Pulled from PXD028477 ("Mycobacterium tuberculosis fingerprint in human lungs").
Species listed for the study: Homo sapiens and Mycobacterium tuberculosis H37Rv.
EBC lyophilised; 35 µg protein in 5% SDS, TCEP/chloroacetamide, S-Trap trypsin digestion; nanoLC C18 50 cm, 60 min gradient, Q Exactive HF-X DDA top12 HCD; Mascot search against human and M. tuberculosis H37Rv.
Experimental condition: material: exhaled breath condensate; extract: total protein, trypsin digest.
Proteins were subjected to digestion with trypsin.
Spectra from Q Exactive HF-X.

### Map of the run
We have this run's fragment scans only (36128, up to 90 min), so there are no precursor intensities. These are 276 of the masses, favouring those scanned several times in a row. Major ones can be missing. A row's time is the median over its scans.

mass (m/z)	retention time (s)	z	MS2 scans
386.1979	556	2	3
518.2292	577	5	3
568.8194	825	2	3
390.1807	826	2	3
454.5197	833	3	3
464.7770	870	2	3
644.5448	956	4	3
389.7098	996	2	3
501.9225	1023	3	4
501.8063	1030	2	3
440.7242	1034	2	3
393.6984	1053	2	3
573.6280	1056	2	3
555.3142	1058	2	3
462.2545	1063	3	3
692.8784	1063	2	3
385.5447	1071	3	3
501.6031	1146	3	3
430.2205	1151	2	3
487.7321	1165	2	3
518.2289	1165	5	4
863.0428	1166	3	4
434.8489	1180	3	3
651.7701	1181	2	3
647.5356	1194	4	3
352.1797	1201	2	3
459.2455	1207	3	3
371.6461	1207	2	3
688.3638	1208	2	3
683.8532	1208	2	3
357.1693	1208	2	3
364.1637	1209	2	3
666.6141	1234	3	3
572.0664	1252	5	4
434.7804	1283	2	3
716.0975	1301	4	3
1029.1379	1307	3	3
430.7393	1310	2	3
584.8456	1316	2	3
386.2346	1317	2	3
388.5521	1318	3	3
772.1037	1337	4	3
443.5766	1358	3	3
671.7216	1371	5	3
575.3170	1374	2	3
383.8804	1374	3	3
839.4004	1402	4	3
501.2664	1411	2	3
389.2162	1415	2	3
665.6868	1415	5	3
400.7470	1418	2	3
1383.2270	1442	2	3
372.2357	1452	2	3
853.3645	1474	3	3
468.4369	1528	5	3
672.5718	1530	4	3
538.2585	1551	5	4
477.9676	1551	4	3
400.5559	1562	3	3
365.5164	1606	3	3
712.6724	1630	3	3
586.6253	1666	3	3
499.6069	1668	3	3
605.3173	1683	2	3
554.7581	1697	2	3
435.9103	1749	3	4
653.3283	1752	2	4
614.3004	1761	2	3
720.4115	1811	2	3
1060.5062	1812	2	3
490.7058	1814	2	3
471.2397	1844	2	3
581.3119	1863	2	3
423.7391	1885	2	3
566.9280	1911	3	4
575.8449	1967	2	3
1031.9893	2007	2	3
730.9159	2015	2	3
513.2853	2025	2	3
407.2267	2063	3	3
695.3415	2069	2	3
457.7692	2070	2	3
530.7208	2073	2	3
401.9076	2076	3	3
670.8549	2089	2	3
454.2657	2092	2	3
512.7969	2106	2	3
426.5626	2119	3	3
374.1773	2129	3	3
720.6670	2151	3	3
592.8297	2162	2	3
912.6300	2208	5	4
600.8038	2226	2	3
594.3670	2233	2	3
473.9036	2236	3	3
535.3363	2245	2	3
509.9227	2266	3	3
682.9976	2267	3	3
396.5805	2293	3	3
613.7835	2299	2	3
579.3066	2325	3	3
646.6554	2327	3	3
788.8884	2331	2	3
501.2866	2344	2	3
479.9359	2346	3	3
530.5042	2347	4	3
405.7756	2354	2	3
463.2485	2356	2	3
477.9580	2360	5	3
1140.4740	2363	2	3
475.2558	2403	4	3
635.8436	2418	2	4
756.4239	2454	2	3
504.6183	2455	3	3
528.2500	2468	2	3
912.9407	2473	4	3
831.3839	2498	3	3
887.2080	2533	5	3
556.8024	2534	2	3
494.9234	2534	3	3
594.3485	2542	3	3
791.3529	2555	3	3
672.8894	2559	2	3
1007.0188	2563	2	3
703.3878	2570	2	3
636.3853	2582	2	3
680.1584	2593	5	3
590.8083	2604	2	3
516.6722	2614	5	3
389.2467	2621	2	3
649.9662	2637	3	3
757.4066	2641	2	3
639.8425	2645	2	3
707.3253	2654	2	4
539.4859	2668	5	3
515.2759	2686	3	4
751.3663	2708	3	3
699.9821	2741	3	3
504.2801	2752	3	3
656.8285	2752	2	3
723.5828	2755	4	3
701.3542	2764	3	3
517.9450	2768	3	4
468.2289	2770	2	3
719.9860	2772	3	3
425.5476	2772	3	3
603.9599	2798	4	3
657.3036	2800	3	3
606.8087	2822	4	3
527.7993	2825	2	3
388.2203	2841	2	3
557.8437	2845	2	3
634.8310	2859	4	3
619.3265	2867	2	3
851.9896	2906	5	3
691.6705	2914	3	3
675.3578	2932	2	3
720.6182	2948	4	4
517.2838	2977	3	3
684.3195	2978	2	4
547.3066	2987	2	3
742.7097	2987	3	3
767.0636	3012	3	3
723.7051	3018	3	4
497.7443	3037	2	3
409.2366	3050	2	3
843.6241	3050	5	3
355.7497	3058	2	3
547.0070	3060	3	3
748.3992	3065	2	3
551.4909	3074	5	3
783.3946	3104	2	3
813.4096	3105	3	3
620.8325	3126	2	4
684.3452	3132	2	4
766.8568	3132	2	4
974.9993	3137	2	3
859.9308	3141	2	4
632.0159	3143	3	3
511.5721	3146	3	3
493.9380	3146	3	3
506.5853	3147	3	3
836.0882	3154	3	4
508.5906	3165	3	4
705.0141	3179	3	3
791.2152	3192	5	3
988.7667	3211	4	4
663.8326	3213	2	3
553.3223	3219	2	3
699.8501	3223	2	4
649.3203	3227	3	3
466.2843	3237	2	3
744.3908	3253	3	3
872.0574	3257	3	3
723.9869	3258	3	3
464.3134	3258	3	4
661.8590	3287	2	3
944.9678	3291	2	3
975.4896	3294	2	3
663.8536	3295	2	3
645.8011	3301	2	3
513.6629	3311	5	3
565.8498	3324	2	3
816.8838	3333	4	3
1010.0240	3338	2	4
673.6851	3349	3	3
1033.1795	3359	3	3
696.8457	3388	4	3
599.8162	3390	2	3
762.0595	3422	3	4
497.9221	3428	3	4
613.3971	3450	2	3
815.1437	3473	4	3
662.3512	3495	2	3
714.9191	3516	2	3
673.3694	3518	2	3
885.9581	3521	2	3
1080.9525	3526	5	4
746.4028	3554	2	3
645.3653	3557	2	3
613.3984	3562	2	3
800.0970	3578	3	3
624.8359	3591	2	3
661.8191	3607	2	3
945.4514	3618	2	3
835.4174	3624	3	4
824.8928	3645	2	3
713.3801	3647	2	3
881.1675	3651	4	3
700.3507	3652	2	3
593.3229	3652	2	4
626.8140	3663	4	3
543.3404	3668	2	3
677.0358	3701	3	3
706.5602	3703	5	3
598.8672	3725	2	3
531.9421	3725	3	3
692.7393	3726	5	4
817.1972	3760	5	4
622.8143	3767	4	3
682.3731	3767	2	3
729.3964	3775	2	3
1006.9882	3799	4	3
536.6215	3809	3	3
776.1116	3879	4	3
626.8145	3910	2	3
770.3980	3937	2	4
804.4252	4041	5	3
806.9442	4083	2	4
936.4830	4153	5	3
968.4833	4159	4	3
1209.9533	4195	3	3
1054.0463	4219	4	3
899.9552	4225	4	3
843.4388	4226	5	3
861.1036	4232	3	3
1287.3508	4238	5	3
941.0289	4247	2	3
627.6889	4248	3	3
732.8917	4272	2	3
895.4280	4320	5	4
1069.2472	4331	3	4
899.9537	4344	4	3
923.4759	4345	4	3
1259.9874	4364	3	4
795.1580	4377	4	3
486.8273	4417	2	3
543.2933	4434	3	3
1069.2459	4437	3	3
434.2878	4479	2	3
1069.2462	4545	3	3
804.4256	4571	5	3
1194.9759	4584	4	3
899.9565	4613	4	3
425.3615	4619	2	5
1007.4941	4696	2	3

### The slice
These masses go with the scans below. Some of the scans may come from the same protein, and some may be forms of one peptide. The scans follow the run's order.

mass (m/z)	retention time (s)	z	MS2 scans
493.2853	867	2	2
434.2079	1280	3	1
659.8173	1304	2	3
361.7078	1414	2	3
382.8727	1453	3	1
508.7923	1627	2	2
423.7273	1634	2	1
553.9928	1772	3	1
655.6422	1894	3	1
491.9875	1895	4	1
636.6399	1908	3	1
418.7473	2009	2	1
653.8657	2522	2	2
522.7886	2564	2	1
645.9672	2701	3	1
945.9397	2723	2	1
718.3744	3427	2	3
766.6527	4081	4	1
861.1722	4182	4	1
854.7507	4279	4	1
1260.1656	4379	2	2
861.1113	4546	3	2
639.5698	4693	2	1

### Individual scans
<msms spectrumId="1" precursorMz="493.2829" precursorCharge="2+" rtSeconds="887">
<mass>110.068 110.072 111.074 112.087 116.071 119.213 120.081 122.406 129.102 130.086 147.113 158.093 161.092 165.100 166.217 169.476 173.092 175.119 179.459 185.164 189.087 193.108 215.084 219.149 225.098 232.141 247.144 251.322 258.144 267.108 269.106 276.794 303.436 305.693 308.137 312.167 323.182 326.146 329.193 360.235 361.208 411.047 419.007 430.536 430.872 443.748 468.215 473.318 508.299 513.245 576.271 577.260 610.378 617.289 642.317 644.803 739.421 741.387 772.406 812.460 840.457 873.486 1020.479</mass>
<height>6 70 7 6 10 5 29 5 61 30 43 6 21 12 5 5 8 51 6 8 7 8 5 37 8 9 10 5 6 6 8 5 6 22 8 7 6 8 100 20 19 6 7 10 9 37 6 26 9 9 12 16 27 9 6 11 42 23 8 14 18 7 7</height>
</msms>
Proposed peptides:
* VFEHIGKR, probability 99%
Assigned peaks:
| m/z | ion |
|---|---|
| 110.072 | Imm-H |
| 111.074 | Imm-H isotope |
| 112.087 | Imm-R-NH3 |
| 120.081 | Imm-F |
| 158.093 | y1-NH3 |
| 175.119 | y1 |
| 219.149 | a2 |
| 247.144 | b2 |
| 305.693 | y5++ |
| 360.235 | y3 |
| 361.208 | y6-H2O++ |
| 443.748 | y7++ |
| 473.318 | y4 |
| 513.245 | b4 |
| 610.378 | y5 |
| 739.421 | y6 |

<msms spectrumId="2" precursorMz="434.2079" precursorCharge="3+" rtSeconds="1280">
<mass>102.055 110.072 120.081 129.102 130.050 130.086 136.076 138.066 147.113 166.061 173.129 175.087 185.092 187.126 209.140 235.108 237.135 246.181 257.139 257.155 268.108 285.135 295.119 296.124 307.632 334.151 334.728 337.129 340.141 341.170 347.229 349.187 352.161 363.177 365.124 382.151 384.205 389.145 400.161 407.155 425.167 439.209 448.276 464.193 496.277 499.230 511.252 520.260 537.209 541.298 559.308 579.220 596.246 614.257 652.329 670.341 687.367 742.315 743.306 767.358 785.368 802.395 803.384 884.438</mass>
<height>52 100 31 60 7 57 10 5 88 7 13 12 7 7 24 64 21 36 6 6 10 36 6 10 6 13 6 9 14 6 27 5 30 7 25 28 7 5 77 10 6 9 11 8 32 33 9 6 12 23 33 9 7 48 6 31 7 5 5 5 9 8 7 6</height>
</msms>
Proposed peptides: not identified

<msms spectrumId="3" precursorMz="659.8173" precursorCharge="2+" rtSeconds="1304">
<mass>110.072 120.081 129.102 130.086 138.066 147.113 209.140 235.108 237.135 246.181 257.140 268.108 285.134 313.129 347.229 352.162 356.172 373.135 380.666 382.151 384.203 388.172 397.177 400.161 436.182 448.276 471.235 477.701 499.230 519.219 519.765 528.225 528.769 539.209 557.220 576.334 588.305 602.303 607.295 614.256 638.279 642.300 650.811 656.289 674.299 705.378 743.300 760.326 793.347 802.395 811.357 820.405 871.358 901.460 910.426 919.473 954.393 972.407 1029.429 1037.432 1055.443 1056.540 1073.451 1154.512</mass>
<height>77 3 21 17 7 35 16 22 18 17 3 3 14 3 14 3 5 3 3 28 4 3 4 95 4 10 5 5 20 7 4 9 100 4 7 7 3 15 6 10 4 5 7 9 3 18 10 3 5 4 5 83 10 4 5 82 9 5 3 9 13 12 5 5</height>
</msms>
Proposed peptides:
* DFHVDEQTTVK, probability 99%
Assigned peaks:
| m/z | ion |
|---|---|
| 110.072 | Imm-H |
| 120.081 | Imm-F |
| 129.102 | y1-H2O |
| 130.086 | y1-NH3 |
| 147.113 | y1 |
| 209.140 | HV-CO internal |
| 235.108 | a2 |
| 237.135 | HV internal |
| 246.181 | y2 |
| 257.140 | FH-CO internal |
| 285.134 | FH internal |
| 347.229 | y3 |
| 352.162 | HVD internal |
| 373.135 | DEQ internal |
| 382.151 | b3-H2O |
| 384.203 | FHV internal |
| 400.161 | b3 |
| 436.182 | b7++ |
| 448.276 | y4 |
| 471.235 | a4 |
| 477.701 | b8-H2O++ |
| 499.230 | b4 |
| 519.765 | y9-H2O++ |
| 528.225 | b9-H2O++ |
| 528.769 | y9++ |
| 576.334 | y5 |
| 602.303 | y10++ |
| 614.256 | b5 |
| 650.811 | parent-H2O++ |
| 705.378 | y6 |
| 743.300 | b6 |
| 802.395 | y7-H2O |
| 820.405 | y7 |
| 871.358 | b7 |
| 901.460 | y8-H2O |
| 919.473 | y8 |
| 954.393 | b8-H2O |
| 972.407 | b8 |
| 1055.443 | b9-H2O |
| 1056.540 | y9 |
| 1073.451 | b9 |
| 1154.512 | b10-H2O |

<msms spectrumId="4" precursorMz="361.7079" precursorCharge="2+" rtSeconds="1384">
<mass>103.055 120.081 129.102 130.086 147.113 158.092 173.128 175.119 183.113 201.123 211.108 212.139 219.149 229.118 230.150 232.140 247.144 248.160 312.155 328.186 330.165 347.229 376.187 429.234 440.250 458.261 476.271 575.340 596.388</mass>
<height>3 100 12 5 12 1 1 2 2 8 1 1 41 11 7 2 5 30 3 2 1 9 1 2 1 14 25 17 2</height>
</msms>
Proposed peptides: unknown

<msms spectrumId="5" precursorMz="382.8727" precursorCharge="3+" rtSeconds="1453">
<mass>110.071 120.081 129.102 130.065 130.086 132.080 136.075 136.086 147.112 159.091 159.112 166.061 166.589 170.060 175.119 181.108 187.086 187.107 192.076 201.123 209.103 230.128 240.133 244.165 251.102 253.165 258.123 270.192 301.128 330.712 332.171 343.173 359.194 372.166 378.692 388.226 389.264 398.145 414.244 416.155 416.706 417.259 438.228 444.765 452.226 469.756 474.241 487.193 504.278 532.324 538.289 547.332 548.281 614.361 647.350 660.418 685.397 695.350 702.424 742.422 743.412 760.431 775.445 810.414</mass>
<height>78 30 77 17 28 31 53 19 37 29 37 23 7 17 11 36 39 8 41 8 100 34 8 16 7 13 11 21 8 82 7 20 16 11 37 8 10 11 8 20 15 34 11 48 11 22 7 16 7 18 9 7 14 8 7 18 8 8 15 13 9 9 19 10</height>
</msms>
Proposed peptides:
* AHYKAADSKR, probability 95%
Assigned peaks:
| m/z | ion |
|---|---|
| 110.071 | Imm-H |
| 136.075 | Imm-Y |
| 175.119 | y1 |
| 181.108 | a2 |
| 209.103 | b2 |
| 359.194 | y9+++ |
| 372.166 | b3 |
| 388.226 | y7++ |
| 469.756 | y8++ |
| 538.289 | y9++ |
| 647.350 | y6 |
| 775.445 | y7 |

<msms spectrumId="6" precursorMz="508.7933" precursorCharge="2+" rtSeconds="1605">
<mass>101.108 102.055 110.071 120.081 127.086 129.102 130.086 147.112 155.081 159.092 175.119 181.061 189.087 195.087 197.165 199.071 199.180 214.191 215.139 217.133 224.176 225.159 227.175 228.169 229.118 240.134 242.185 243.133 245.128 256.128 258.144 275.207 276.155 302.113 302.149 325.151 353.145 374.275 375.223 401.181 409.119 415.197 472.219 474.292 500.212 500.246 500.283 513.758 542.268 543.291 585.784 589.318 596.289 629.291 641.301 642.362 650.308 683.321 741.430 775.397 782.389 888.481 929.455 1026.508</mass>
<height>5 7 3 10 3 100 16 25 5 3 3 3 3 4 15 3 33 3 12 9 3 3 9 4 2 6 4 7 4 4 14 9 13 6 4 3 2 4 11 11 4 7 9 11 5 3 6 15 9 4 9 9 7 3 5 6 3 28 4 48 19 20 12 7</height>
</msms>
Proposed peptides:
* KIWDVVEK, probability 99%
Assigned peaks:
| m/z | ion |
|---|---|
| 101.108 | a1 |
| 102.055 | Imm-E |
| 129.102 | y1-H2O |
| 130.086 | y1-NH3 |
| 147.112 | y1 |
| 159.092 | Imm-W |
| 214.191 | a2 |
| 224.176 | b2-H2O |
| 225.159 | b2-NH3 |
| 242.185 | b2 |
| 258.144 | y2-H2O |
| 276.155 | y2 |
| 375.223 | y3 |
| 401.181 | WDV internal |
| 415.197 | IWD internal |
| 474.292 | y4 |
| 500.246 | WDVV internal |
| 500.283 | parent-NH3++ |
| 543.291 | b4 |
| 589.318 | y5 |
| 642.362 | b5 |
| 741.430 | b6 |
| 775.397 | y6 |
| 888.481 | y7 |

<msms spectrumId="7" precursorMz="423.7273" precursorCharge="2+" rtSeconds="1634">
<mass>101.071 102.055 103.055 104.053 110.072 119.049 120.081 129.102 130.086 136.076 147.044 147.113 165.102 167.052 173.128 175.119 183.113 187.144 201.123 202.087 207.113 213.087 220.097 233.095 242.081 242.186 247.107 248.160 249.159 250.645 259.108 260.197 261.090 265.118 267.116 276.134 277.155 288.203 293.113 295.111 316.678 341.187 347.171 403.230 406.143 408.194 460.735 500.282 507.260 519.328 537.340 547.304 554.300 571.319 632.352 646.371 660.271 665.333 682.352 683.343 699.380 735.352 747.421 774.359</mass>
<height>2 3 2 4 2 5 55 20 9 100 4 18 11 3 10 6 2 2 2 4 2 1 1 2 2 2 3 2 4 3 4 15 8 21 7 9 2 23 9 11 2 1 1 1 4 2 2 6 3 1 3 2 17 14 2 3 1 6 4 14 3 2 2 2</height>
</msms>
Proposed peptides:
* FQAPDLR, probability 99%
Assigned peaks:
| m/z | ion |
|---|---|
| 101.071 | Imm-Q |
| 120.081 | Imm-F |
| 175.119 | y1 |
| 250.645 | y4++ |
| 259.108 | b2-NH3 |
| 276.134 | b2 |
| 277.155 | y5-H2O++ |
| 288.203 | y2 |
| 341.187 | y6-H2O++ |
| 347.171 | b3 |
| 403.230 | y3 |
| 500.282 | y4 |
| 571.319 | y5 |
| 682.352 | y6-NH3 |
| 699.380 | y6 |

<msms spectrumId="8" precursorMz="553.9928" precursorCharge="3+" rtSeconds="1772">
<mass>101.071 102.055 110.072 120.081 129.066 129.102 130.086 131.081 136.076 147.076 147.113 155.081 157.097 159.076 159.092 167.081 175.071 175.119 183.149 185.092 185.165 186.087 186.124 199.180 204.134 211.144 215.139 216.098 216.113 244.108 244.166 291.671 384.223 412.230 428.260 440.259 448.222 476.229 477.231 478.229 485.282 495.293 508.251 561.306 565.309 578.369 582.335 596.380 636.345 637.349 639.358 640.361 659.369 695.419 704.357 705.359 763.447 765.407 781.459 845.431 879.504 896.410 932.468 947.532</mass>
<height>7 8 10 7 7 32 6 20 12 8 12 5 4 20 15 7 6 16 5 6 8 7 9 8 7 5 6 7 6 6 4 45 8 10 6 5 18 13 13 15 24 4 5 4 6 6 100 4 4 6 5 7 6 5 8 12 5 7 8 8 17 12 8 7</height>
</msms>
Proposed peptides:
* GKTPIVGQPSIPGGPVR, probability 99%
Assigned peaks:
| m/z | ion |
|---|---|
| 101.071 | Imm-Q |
| 175.119 | y1 |
| 186.124 | b2 |
| 291.671 | y6++ |
| 384.223 | b4 |
| 428.260 | y4 |
| 440.259 | y9++ |
| 485.282 | y5 |
| 495.293 | PIVGQ internal |
| 565.309 | y6-NH3 |
| 578.369 | b6-H2O |
| 582.335 | y6 |
| 596.380 | b6 |
| 695.419 | y7 |
| 763.447 | b8-H2O |
| 781.459 | b8 |
| 879.504 | y9 |
| 947.532 | b10-H2O |

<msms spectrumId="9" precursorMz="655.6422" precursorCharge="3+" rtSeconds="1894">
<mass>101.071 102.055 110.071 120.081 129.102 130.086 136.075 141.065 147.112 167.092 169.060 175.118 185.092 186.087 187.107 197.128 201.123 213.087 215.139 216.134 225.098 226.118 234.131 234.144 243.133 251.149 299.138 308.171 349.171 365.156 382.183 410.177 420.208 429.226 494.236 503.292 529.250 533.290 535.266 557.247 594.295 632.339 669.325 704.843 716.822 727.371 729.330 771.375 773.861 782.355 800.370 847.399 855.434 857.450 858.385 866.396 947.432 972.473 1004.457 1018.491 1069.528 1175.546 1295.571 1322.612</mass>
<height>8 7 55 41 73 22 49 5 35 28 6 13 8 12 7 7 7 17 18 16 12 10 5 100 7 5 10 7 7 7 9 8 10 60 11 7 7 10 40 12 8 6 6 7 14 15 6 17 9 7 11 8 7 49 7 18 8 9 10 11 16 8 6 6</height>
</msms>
Proposed peptides:
* ANSHFATAFYQH(cam)LADSK, probability 75%
Assigned peaks:
| m/z | ion |
|---|---|
| 101.071 | Imm-Q |
| 110.071 | Imm-H |
| 120.081 | Imm-F |
| 129.102 | y1-H2O |
| 130.086 | y1-NH3 |
| 136.075 | Imm-Y |
| 147.112 | y1 |
| 169.060 | b2-NH3 |
| 186.087 | b2 |
| 216.134 | y2-H2O |
| 225.098 | SH internal |
| 234.144 | y2 |
| 308.171 | H(cam)L internal |
| 349.171 | y3 |
| 382.183 | a4 |
| 410.177 | b4 |
| 420.208 | y4 |
| 494.236 | H(cam)LAD internal |
| 529.250 | a5 |
| 533.290 | y5 |
| 557.247 | b5 |
| 669.325 | y11++ |
| 704.843 | y12++ |
| 716.822 | b12++ |
| 727.371 | y6 |
| 729.330 | b7 |
| 782.355 | b8-H2O |
| 800.370 | b8 |
| 855.434 | y7 |
| 866.396 | b15++ |
| 947.432 | b9 |
| 1018.491 | y8 |

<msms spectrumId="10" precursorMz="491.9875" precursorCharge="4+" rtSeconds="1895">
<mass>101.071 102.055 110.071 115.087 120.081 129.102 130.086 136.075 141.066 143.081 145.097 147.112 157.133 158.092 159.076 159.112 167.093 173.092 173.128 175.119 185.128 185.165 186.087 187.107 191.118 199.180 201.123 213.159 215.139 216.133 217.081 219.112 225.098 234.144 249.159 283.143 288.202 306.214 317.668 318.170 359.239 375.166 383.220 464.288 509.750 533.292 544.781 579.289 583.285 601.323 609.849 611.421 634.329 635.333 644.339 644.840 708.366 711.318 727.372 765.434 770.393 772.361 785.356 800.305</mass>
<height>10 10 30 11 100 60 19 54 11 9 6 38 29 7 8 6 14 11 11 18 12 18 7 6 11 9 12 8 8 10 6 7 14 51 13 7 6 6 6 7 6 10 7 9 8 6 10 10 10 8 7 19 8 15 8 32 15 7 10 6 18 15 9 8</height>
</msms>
Proposed peptides:
* ANSHFATAFYQH(cam)LADSK, probability 40%
Assigned peaks:
| m/z | ion |
|---|---|
| 101.071 | Imm-Q |
| 110.071 | Imm-H |
| 120.081 | Imm-F |
| 129.102 | y1-H2O |
| 130.086 | y1-NH3 |
| 136.075 | Imm-Y |
| 147.112 | y1 |
| 158.092 | a2 |
| 186.087 | b2 |
| 216.133 | y2-H2O |
| 234.144 | y2 |
| 509.750 | y8++ |
| 533.292 | y5 |
| 583.285 | y9++ |
| 711.318 | b7-H2O |
| 727.372 | y6 |

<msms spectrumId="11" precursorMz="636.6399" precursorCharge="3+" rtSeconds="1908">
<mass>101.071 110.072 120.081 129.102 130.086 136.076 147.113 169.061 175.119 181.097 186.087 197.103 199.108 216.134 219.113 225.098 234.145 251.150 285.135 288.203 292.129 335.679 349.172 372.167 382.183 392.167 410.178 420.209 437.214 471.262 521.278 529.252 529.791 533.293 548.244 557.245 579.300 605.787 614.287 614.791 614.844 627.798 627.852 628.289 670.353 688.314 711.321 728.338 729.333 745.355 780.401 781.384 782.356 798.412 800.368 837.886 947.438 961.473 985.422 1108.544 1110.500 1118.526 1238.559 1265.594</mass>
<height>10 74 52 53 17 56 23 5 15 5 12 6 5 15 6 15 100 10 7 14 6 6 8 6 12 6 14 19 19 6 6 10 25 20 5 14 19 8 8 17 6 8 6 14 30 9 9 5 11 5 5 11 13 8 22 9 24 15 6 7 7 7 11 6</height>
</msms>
Proposed peptides:
* ANSHFATAFYQHLADSK, probability 99%
Assigned peaks:
| m/z | ion |
|---|---|
| 101.071 | Imm-Q |
| 110.072 | Imm-H |
| 120.081 | Imm-F |
| 129.102 | y1-H2O |
| 130.086 | y1-NH3 |
| 136.076 | Imm-Y |
| 147.113 | y1 |
| 169.061 | b2-NH3 |
| 186.087 | b2 |
| 197.103 | SH-CO internal |
| 216.134 | y2-H2O |
| 219.113 | FA internal |
| 225.098 | SH internal |
| 234.145 | y2 |
| 251.150 | HL internal |
| 285.135 | HF internal |
| 292.129 | YQ internal |
| 335.679 | y6++ |
| 349.172 | y3 |
| 372.167 | SHF internal |
| 382.183 | a4 |
| 392.167 | b4-H2O |
| 410.178 | b4 |
| 420.209 | y4 |
| 437.214 | HLAD internal |
| 529.252 | a5 |
| 533.293 | y5 |
| 557.245 | b5 |
| 628.289 | b6 |
| 670.353 | y6 |
| 688.314 | b12++ |
| 711.321 | b7-H2O |
| 729.333 | b7 |
| 780.401 | y7-H2O |
| 781.384 | y7-NH3 |
| 782.356 | b8-H2O |
| 798.412 | y7 |
| 800.368 | b8 |
| 837.886 | b15++ |
| 947.438 | b9 |
| 961.473 | y8 |
| 1108.544 | y9 |
| 1110.500 | b10 |
| 1238.559 | b11 |

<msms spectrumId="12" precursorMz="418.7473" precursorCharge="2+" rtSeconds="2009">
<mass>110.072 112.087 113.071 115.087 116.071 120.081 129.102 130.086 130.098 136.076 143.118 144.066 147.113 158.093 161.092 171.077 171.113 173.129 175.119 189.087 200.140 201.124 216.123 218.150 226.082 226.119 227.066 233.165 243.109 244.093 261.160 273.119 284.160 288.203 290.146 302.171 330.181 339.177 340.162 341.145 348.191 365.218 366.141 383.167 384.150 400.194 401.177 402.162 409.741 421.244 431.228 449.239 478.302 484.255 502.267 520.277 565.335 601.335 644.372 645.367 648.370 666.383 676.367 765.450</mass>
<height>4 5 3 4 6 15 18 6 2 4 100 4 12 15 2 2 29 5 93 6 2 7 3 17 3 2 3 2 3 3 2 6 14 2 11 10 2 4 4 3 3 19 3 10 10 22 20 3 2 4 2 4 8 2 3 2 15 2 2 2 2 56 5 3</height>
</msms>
Proposed peptides:
* AVTSLFAK, probability 99%
Assigned peaks:
| m/z | ion |
|---|---|
| 120.081 | Imm-F |
| 129.102 | y1-H2O |
| 130.086 | y1-NH3 |
| 143.118 | a2 |
| 147.113 | y1 |
| 161.092 | TS-CO internal |
| 171.077 | TS-H2O internal |
| 171.113 | b2 |
| 189.087 | TS internal |
| 200.140 | y2-H2O |
| 201.124 | y2-NH3 |
| 218.150 | y2 |
| 233.165 | LF-CO internal |
| 261.160 | LF internal |
| 284.160 | TSL-H2O internal |
| 302.171 | TSL internal |
| 348.191 | y3-NH3 |
| 365.218 | y3 |
| 409.741 | parent-H2O++ |
| 449.239 | TSLF internal |
| 478.302 | y4 |
| 565.335 | y5 |
| 601.335 | b6-H2O |
| 648.370 | y6-H2O |
| 666.383 | y6 |
| 765.450 | y7 |

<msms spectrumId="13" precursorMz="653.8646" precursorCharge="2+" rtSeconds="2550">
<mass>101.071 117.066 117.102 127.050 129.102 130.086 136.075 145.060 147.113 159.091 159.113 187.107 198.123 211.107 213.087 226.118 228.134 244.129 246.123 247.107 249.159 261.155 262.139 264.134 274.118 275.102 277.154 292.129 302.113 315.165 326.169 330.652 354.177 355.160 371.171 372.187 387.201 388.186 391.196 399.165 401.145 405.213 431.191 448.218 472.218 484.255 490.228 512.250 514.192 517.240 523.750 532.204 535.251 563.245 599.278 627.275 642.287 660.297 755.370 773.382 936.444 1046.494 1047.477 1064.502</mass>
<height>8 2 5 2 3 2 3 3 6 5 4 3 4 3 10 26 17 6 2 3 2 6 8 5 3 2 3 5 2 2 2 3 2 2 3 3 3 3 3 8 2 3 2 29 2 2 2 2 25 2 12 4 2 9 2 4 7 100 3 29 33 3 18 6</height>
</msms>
Proposed peptides: unidentified
Several fragments fit a peptide of similar m/z: GSVQYLPDWDK/2 at m/z 654.32, with b2 145.060, y1 147.113, b3 244.129, y2 262.139, b4 372.187, y3 448.218, b5 535.251, y4 563.245, y5 660.297, y6 773.382, y7 936.444, b9 1046.494, y8 1064.502

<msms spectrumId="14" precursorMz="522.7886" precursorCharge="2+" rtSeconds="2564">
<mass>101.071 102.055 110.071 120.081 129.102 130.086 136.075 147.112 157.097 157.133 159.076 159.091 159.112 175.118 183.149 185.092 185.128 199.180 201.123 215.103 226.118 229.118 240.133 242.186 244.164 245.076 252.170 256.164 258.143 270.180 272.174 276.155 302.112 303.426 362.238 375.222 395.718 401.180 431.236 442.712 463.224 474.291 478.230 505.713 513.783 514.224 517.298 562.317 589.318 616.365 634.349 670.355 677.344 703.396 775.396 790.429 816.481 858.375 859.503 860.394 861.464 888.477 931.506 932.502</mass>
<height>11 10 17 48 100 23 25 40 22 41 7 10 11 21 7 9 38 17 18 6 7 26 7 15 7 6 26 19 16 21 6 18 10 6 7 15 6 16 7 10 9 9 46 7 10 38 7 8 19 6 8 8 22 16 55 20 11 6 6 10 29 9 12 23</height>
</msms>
Compared with scan 6, this peptide measures about 27.99 Da heavier. Recurring here: scan 6's y1, y2, y3, y4, y5, y6 and y7. Moved by the same mass: scan 6's b2 to 270.180, b5 to 670.355.
Proposed peptides:
* (fo)-KIWDVVEK, probability 70%
* K(fo)IWDVVEK, probability 15%
The peaks do not settle the modification site.
Assigned peaks under the best match:
| m/z | ion |
|---|---|
| 102.055 | Imm-E |
| 129.102 | a1 |
| 130.086 | y1-NH3 |
| 147.112 | y1 |
| 157.097 | b1 |
| 159.091 | Imm-W |
| 242.186 | a2 |
| 252.170 | b2-H2O |
| 258.143 | y2-H2O |
| 270.180 | b2 |
| 276.155 | y2 |
| 375.222 | y3 |
| 401.180 | WDV internal |
| 474.291 | y4 |
| 513.783 | parent-H2O++ |
| 589.318 | y5 |
| 670.355 | b5 |
| 775.396 | y6 |
| 888.477 | y7 |

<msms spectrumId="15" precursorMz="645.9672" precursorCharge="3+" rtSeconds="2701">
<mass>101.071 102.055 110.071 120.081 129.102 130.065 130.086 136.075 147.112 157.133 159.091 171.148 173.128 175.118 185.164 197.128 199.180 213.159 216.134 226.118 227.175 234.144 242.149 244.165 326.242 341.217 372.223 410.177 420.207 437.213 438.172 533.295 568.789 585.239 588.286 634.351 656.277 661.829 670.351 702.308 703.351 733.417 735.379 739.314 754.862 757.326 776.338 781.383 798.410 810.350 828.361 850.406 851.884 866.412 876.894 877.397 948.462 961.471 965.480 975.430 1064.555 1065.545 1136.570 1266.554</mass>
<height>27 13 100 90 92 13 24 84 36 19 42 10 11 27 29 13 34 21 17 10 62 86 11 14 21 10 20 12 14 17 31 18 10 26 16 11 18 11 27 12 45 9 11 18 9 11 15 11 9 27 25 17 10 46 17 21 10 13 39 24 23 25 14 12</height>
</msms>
Proposed peptides:
* (fo)-ANSHFATAFYQHLADSK, probability 45%
* ANS(fo)HFATAFYQHLADSK, probability 35%
The peaks do not settle the modification site.
Assigned peaks under the best match:
| m/z | ion |
|---|---|
| 101.071 | Imm-Q |
| 110.071 | Imm-H |
| 120.081 | Imm-F |
| 129.102 | y1-H2O |
| 130.086 | y1-NH3 |
| 136.075 | Imm-Y |
| 147.112 | y1 |
| 216.134 | y2-H2O |
| 234.144 | y2 |
| 410.177 | a4 |
| 420.207 | y4 |
| 437.213 | HLAD internal |
| 438.172 | b4 |
| 533.295 | y5 |
| 585.239 | b5 |
| 656.277 | b6 |
| 670.351 | y6 |
| 702.308 | b12++ |
| 739.314 | b7-H2O |
| 757.326 | b7 |
| 781.383 | y7-NH3 |
| 798.410 | y7 |
| 810.350 | b8-H2O |
| 828.361 | b8 |
| 851.884 | b15++ |
| 961.471 | y8 |
| 975.430 | b9 |
| 1266.554 | b11 |

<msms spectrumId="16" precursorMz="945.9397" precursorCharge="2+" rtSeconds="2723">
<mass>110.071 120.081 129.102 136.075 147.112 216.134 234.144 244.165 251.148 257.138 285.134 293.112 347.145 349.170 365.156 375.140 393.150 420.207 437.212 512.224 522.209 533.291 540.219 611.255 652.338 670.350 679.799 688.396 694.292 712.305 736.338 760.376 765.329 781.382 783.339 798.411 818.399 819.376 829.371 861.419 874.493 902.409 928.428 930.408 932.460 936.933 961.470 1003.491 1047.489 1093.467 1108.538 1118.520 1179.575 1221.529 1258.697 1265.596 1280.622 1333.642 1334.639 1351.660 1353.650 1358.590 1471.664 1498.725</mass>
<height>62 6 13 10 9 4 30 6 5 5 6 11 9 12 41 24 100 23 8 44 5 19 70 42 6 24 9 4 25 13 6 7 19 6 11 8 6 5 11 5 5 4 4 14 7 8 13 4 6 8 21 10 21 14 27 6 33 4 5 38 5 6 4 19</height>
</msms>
Against scan 11, the neutral mass is about 17.03 Da lighter. Recurring here: that scan's y2, y3, y4, y5, y6, y7, y8 and y9. Moved by the same mass: scan 11's b4 to 393.150, b5 to 540.219, b6 to 611.255, b7 to 712.305, b8 to 783.339.
Proposed peptides:
* AN(-nh3)SHFATAFYQHLADSK, probability 70%
Assigned peaks:
| m/z | ion |
|---|---|
| 110.071 | Imm-H |
| 120.081 | Imm-F |
| 129.102 | y1-H2O |
| 136.075 | Imm-Y |
| 147.112 | y1 |
| 216.134 | y2-H2O |
| 234.144 | y2 |
| 251.148 | HL internal |
| 257.138 | HF-CO internal |
| 285.134 | HF internal |
| 349.170 | y3 |
| 365.156 | a4 |
| 375.140 | b4-H2O |
| 393.150 | b4 |
| 420.207 | y4 |
| 437.212 | HLAD internal |
| 512.224 | a5 |
| 522.209 | b5-H2O |
| 533.291 | y5 |
| 540.219 | b5 |
| 611.255 | b6 |
| 652.338 | y6-H2O |
| 670.350 | y6 |
| 679.799 | b12++ |
| 694.292 | b7-H2O |
| 712.305 | b7 |
| 736.338 | b13++ |
| 765.329 | b8-H2O |
| 781.382 | y7-NH3 |
| 783.339 | b8 |
| 798.411 | y7 |
| 818.399 | y14++ |
| 829.371 | b15++ |
| 902.409 | a9 |
| 930.408 | b9 |
| 936.933 | parent-H2O++ |
| 961.470 | y8 |
| 1093.467 | b10 |
| 1108.538 | y9 |
| 1179.575 | y10 |
| 1221.529 | b11 |
| 1280.622 | y11 |
| 1333.642 | y12-H2O |
| 1334.639 | y12-NH3 |
| 1351.660 | y12 |
| 1358.590 | b12 |
| 1471.664 | b13 |
| 1498.725 | y13 |

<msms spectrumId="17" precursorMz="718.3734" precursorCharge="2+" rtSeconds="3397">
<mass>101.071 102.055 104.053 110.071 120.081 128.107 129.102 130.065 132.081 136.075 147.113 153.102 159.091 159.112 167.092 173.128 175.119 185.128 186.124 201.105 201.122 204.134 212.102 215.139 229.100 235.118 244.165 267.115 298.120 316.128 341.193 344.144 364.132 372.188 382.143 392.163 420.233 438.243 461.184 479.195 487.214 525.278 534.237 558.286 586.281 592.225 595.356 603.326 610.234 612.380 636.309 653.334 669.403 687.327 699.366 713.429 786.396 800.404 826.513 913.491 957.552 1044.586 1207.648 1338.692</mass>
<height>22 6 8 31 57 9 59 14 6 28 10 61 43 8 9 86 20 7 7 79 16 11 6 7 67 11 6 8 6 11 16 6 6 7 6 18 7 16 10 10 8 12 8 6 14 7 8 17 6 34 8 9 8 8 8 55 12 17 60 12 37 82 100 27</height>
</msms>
Proposed peptides:
* PMYSMITPNILR, probability 99%
Assigned peaks:
| m/z | ion |
|---|---|
| 104.053 | Imm-M |
| 136.075 | Imm-Y |
| 175.119 | y1 |
| 201.105 | a2 |
| 212.102 | PN internal |
| 215.139 | IT internal |
| 229.100 | b2 |
| 364.132 | MYS-H2O internal |
| 382.143 | MYS internal |
| 392.163 | b3 |
| 461.184 | b4-H2O |
| 479.195 | b4 |
| 592.225 | b5-H2O |
| 595.356 | y5-NH3 |
| 610.234 | b5 |
| 612.380 | y5 |
| 713.429 | y6 |
| 826.513 | y7 |
| 957.552 | y8 |
| 1044.586 | y9 |
| 1207.648 | y10 |
| 1338.692 | y11 |

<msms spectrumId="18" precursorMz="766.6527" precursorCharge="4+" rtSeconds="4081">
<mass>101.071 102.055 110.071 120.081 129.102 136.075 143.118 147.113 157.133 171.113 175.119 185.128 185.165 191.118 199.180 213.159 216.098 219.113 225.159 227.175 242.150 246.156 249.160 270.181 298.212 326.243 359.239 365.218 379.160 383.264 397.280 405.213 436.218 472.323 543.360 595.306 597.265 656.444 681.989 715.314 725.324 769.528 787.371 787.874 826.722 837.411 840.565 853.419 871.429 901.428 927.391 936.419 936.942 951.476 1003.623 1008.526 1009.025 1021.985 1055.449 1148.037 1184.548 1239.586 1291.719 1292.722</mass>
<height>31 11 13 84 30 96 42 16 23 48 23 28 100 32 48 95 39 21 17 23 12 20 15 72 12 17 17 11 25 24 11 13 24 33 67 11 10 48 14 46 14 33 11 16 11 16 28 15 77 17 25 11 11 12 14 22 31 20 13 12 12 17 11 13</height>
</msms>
Proposed peptides:
* NRWEEPN(deam)QKLYNVEATSYALLALLAR, probability 95%
Assigned peaks:
| m/z | ion |
|---|---|
| 101.071 | Imm-Q |
| 102.055 | Imm-E |
| 136.075 | Imm-Y |
| 175.119 | y1 |
| 246.156 | y2 |
| 298.212 | ALL internal |
| 359.239 | y3 |
| 472.323 | y4 |
| 543.360 | y5 |
| 656.444 | y6 |
| 715.314 | b5 |
| 769.528 | y7 |
| 787.371 | b12++ |
| 787.874 | b12++ isotope |
| 840.565 | y8 |
| 901.428 | b14++ |
| 927.391 | b7 |
| 936.942 | b15++ |
| 1003.623 | y9 |
| 1021.985 | b17-H2O++ |
| 1055.449 | b8 |
| 1148.037 | b19++ |

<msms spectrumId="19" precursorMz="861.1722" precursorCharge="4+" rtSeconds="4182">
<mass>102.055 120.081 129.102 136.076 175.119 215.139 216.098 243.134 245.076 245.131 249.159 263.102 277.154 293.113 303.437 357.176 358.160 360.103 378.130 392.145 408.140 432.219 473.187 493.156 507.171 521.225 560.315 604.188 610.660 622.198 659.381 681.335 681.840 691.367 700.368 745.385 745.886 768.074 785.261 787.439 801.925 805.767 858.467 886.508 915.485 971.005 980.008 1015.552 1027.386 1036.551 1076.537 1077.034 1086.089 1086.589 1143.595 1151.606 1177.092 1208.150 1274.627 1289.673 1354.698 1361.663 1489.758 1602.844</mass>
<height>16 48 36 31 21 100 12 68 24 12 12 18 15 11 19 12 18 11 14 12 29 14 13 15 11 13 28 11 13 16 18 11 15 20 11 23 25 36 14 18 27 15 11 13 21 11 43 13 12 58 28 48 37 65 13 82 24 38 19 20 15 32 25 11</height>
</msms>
Proposed peptides:
* LEDDFDEYIMVIENIIKSGSDEVQVKQER, probability 99%
Assigned peaks:
| m/z | ion |
|---|---|
| 102.055 | Imm-E |
| 120.081 | Imm-F |
| 136.076 | Imm-Y |
| 175.119 | y1 |
| 215.139 | a2 |
| 243.134 | b2 |
| 245.076 | ED internal |
| 245.131 | IM internal |
| 249.159 | YI-CO internal |
| 263.102 | DF internal |
| 277.154 | YI internal |
| 293.113 | EY internal |
| 357.176 | IEN internal |
| 358.160 | b3 |
| 360.103 | EDD internal |
| 378.130 | DDF internal |
| 392.145 | FDE internal |
| 408.140 | DEY internal |
| 432.219 | y3 |
| 473.187 | b4 |
| 493.156 | DDFD internal |
| 507.171 | EDDF internal |
| 521.225 | DEYI internal |
| 560.315 | y4 |
| 610.660 | y16+++ |
| 659.381 | y5 |
| 681.335 | y12++ |
| 681.840 | y12++ isotope |
| 691.367 | y18+++ |
| 745.385 | y13++ |
| 745.886 | y13++ isotope |
| 768.074 | y20+++ |
| 787.439 | y6 |
| 801.925 | y14++ |
| 805.767 | y21+++ |
| 858.467 | y15++ |
| 886.508 | y7 |
| 915.485 | y16++ |
| 971.005 | y17-H2O++ |
| 980.008 | y17++ |
| 1015.552 | y8 |
| 1027.386 | b8 |
| 1036.551 | y18++ |
| 1086.089 | y19++ |
| 1086.589 | y19++ isotope |
| 1151.606 | y20++ |
| 1208.150 | y21++ |
| 1274.627 | y11 |
| 1289.673 | y22++ |
| 1361.663 | y12 |
| 1489.758 | y13 |
| 1602.844 | y14 |

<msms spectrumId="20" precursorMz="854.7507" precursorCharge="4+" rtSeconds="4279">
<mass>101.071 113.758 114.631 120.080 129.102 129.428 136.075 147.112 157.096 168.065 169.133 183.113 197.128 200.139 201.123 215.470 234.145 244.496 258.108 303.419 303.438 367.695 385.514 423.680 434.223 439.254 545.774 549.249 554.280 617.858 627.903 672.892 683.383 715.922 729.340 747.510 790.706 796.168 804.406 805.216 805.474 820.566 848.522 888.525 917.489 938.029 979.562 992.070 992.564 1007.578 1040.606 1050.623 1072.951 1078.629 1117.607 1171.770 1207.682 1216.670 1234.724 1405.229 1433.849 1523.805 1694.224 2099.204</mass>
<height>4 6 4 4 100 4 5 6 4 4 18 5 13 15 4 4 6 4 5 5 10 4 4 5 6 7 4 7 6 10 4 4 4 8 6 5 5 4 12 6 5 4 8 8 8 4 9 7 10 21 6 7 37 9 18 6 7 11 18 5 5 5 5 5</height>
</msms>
Proposed peptides:
* AKPVLEDLRQGLLPVLESLKVSILAAIDEASK, probability 90%
Assigned peaks:
| m/z | ion |
|---|---|
| 101.071 | Imm-Q |
| 129.102 | y1-H2O |
| 147.112 | y1 |
| 183.113 | b2-NH3 |
| 200.139 | b2 |
| 234.145 | y2 |
| 434.223 | y4 |
| 439.254 | PVLE internal |
| 549.249 | y5 |
| 554.280 | PVLED internal |
| 672.892 | y13++ |
| 804.406 | y8 |
| 888.525 | y25+++ |
| 917.489 | y9 |
| 992.070 | y19++ |
| 992.564 | y19++ isotope |
| 1007.578 | y28+++ |
| 1040.606 | y29+++ |
| 1072.951 | y30+++ |
| 1117.607 | y11 |
| 1207.682 | b11 |
| 1216.670 | y12 |
| 1433.849 | b13 |

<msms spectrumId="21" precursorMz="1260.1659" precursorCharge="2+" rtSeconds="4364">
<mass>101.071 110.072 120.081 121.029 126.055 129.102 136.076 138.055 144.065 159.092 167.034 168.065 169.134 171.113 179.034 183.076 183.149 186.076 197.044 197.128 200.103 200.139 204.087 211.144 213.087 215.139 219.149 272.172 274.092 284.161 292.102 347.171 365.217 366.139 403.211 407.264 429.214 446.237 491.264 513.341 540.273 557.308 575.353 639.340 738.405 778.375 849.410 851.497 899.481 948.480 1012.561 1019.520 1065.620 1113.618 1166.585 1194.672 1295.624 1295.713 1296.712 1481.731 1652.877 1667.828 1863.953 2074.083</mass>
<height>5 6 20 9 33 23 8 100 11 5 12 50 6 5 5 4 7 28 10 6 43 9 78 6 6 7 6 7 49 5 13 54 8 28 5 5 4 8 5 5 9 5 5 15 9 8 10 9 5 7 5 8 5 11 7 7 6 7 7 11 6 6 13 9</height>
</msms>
Proposed peptides:
* AQFVPLPVSVSVEFAVAATDC(cam)IAK, probability 99%
Assigned peaks:
| m/z | ion |
|---|---|
| 101.071 | Imm-Q |
| 120.081 | Imm-F |
| 129.102 | y1-H2O |
| 183.076 | b2-NH3 |
| 200.103 | b2 |
| 200.139 | y2-H2O |
| 284.161 | PVS internal |
| 347.171 | b3 |
| 407.264 | VPLP internal |
| 429.214 | b4-NH3 |
| 446.237 | b4 |
| 491.264 | y4 |
| 778.375 | y7 |
| 849.410 | y8 |
| 948.480 | y9 |
| 1019.520 | y10 |
| 1166.585 | y11 |
| 1295.624 | y12 |
| 1481.731 | y14 |
| 1667.828 | y16 |
| 1863.953 | y18 |
| 2074.083 | y20 |
Likely also present: TLAKVEQELTPDMLQEWLDELTETLLVVHMPR/3 at m/z 1259.99, with b2 215.139, y2 272.172, y3 403.211, b5 513.341, y4 540.273, y5 639.340, y6 738.405, b8 899.481, b9 1012.561, y9 1065.620, b10 1113.618, y10 1194.672, y11 1295.713

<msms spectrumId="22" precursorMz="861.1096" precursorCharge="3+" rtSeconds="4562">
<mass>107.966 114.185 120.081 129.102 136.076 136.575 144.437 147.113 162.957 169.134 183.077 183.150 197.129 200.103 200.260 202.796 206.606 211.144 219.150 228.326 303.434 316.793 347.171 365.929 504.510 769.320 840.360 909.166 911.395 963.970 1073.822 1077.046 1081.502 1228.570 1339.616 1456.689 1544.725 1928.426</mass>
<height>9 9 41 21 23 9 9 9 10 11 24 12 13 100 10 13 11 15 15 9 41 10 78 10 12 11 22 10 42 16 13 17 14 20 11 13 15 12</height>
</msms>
Proposed peptides:
* AQFVPLPVSVSVEFAVAATDC(cys)IAK, probability 35%
Assigned peaks:
| m/z | ion |
|---|---|
| 120.081 | Imm-F |
| 129.102 | y1-H2O |
| 147.113 | y1 |
| 169.134 | VP-CO internal |
| 183.077 | b2-NH3 |
| 183.150 | PL-CO internal |
| 197.129 | VP internal |
| 200.103 | b2 |
| 211.144 | PL internal |
| 347.171 | b3 |
| 769.320 | y6 |
| 840.360 | y7 |
| 911.395 | y8 |
| 1081.502 | y10 |
| 1228.570 | y11 |
| 1456.689 | y13 |

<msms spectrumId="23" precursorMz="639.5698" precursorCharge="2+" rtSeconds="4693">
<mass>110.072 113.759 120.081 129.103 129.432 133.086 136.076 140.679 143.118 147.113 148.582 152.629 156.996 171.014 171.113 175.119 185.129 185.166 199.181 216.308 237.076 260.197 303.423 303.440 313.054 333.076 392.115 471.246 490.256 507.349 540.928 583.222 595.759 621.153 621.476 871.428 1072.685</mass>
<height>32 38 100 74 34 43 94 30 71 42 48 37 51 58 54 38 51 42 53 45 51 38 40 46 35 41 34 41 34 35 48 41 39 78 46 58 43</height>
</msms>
Proposed peptides: unknown

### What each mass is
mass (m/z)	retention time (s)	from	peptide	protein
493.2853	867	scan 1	VFEHIGKR	-
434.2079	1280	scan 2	unassigned	-
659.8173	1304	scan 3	DFHVDEQTTVK	-
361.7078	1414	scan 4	unassigned	-
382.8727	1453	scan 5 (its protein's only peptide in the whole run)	AHYKAADSKR	MYCBP (rests on one peptide)
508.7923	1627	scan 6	KIWDVVEK	-
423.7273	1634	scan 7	FQAPDLR	-
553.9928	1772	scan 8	GKTPIVGQPSIPGGPVR	-
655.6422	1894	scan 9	ANSHFATAFYQH(cam)LADSK (uncertain)	-
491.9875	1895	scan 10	ANSHFATAFYQH(cam)LADSK (only a guess)	-
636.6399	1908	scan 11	ANSHFATAFYQHLADSK	-
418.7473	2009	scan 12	AVTSLFAK	-
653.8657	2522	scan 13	unassigned	-
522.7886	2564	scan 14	(fo)-KIWDVVEK (site uncertain)	-
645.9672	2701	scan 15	(fo)-ANSHFATAFYQHLADSK (only a guess)	-
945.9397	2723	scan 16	AN(-nh3)SHFATAFYQHLADSK (uncertain)	-
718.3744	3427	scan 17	PMYSMITPNILR	-
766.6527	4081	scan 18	NRWEEPN(deam)QKLYNVEATSYALLALLAR	-
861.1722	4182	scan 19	LEDDFDEYIMVIENIIKSGSDEVQVKQER	-
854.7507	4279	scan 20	AKPVLEDLRQGLLPVLESLKVSILAAIDEASK	-
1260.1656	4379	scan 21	AQFVPLPVSVSVEFAVAATDC(cam)IAK	-
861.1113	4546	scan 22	AQFVPLPVSVSVEFAVAATDC(cys)IAK (only a guess)	-
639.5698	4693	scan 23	unassigned	-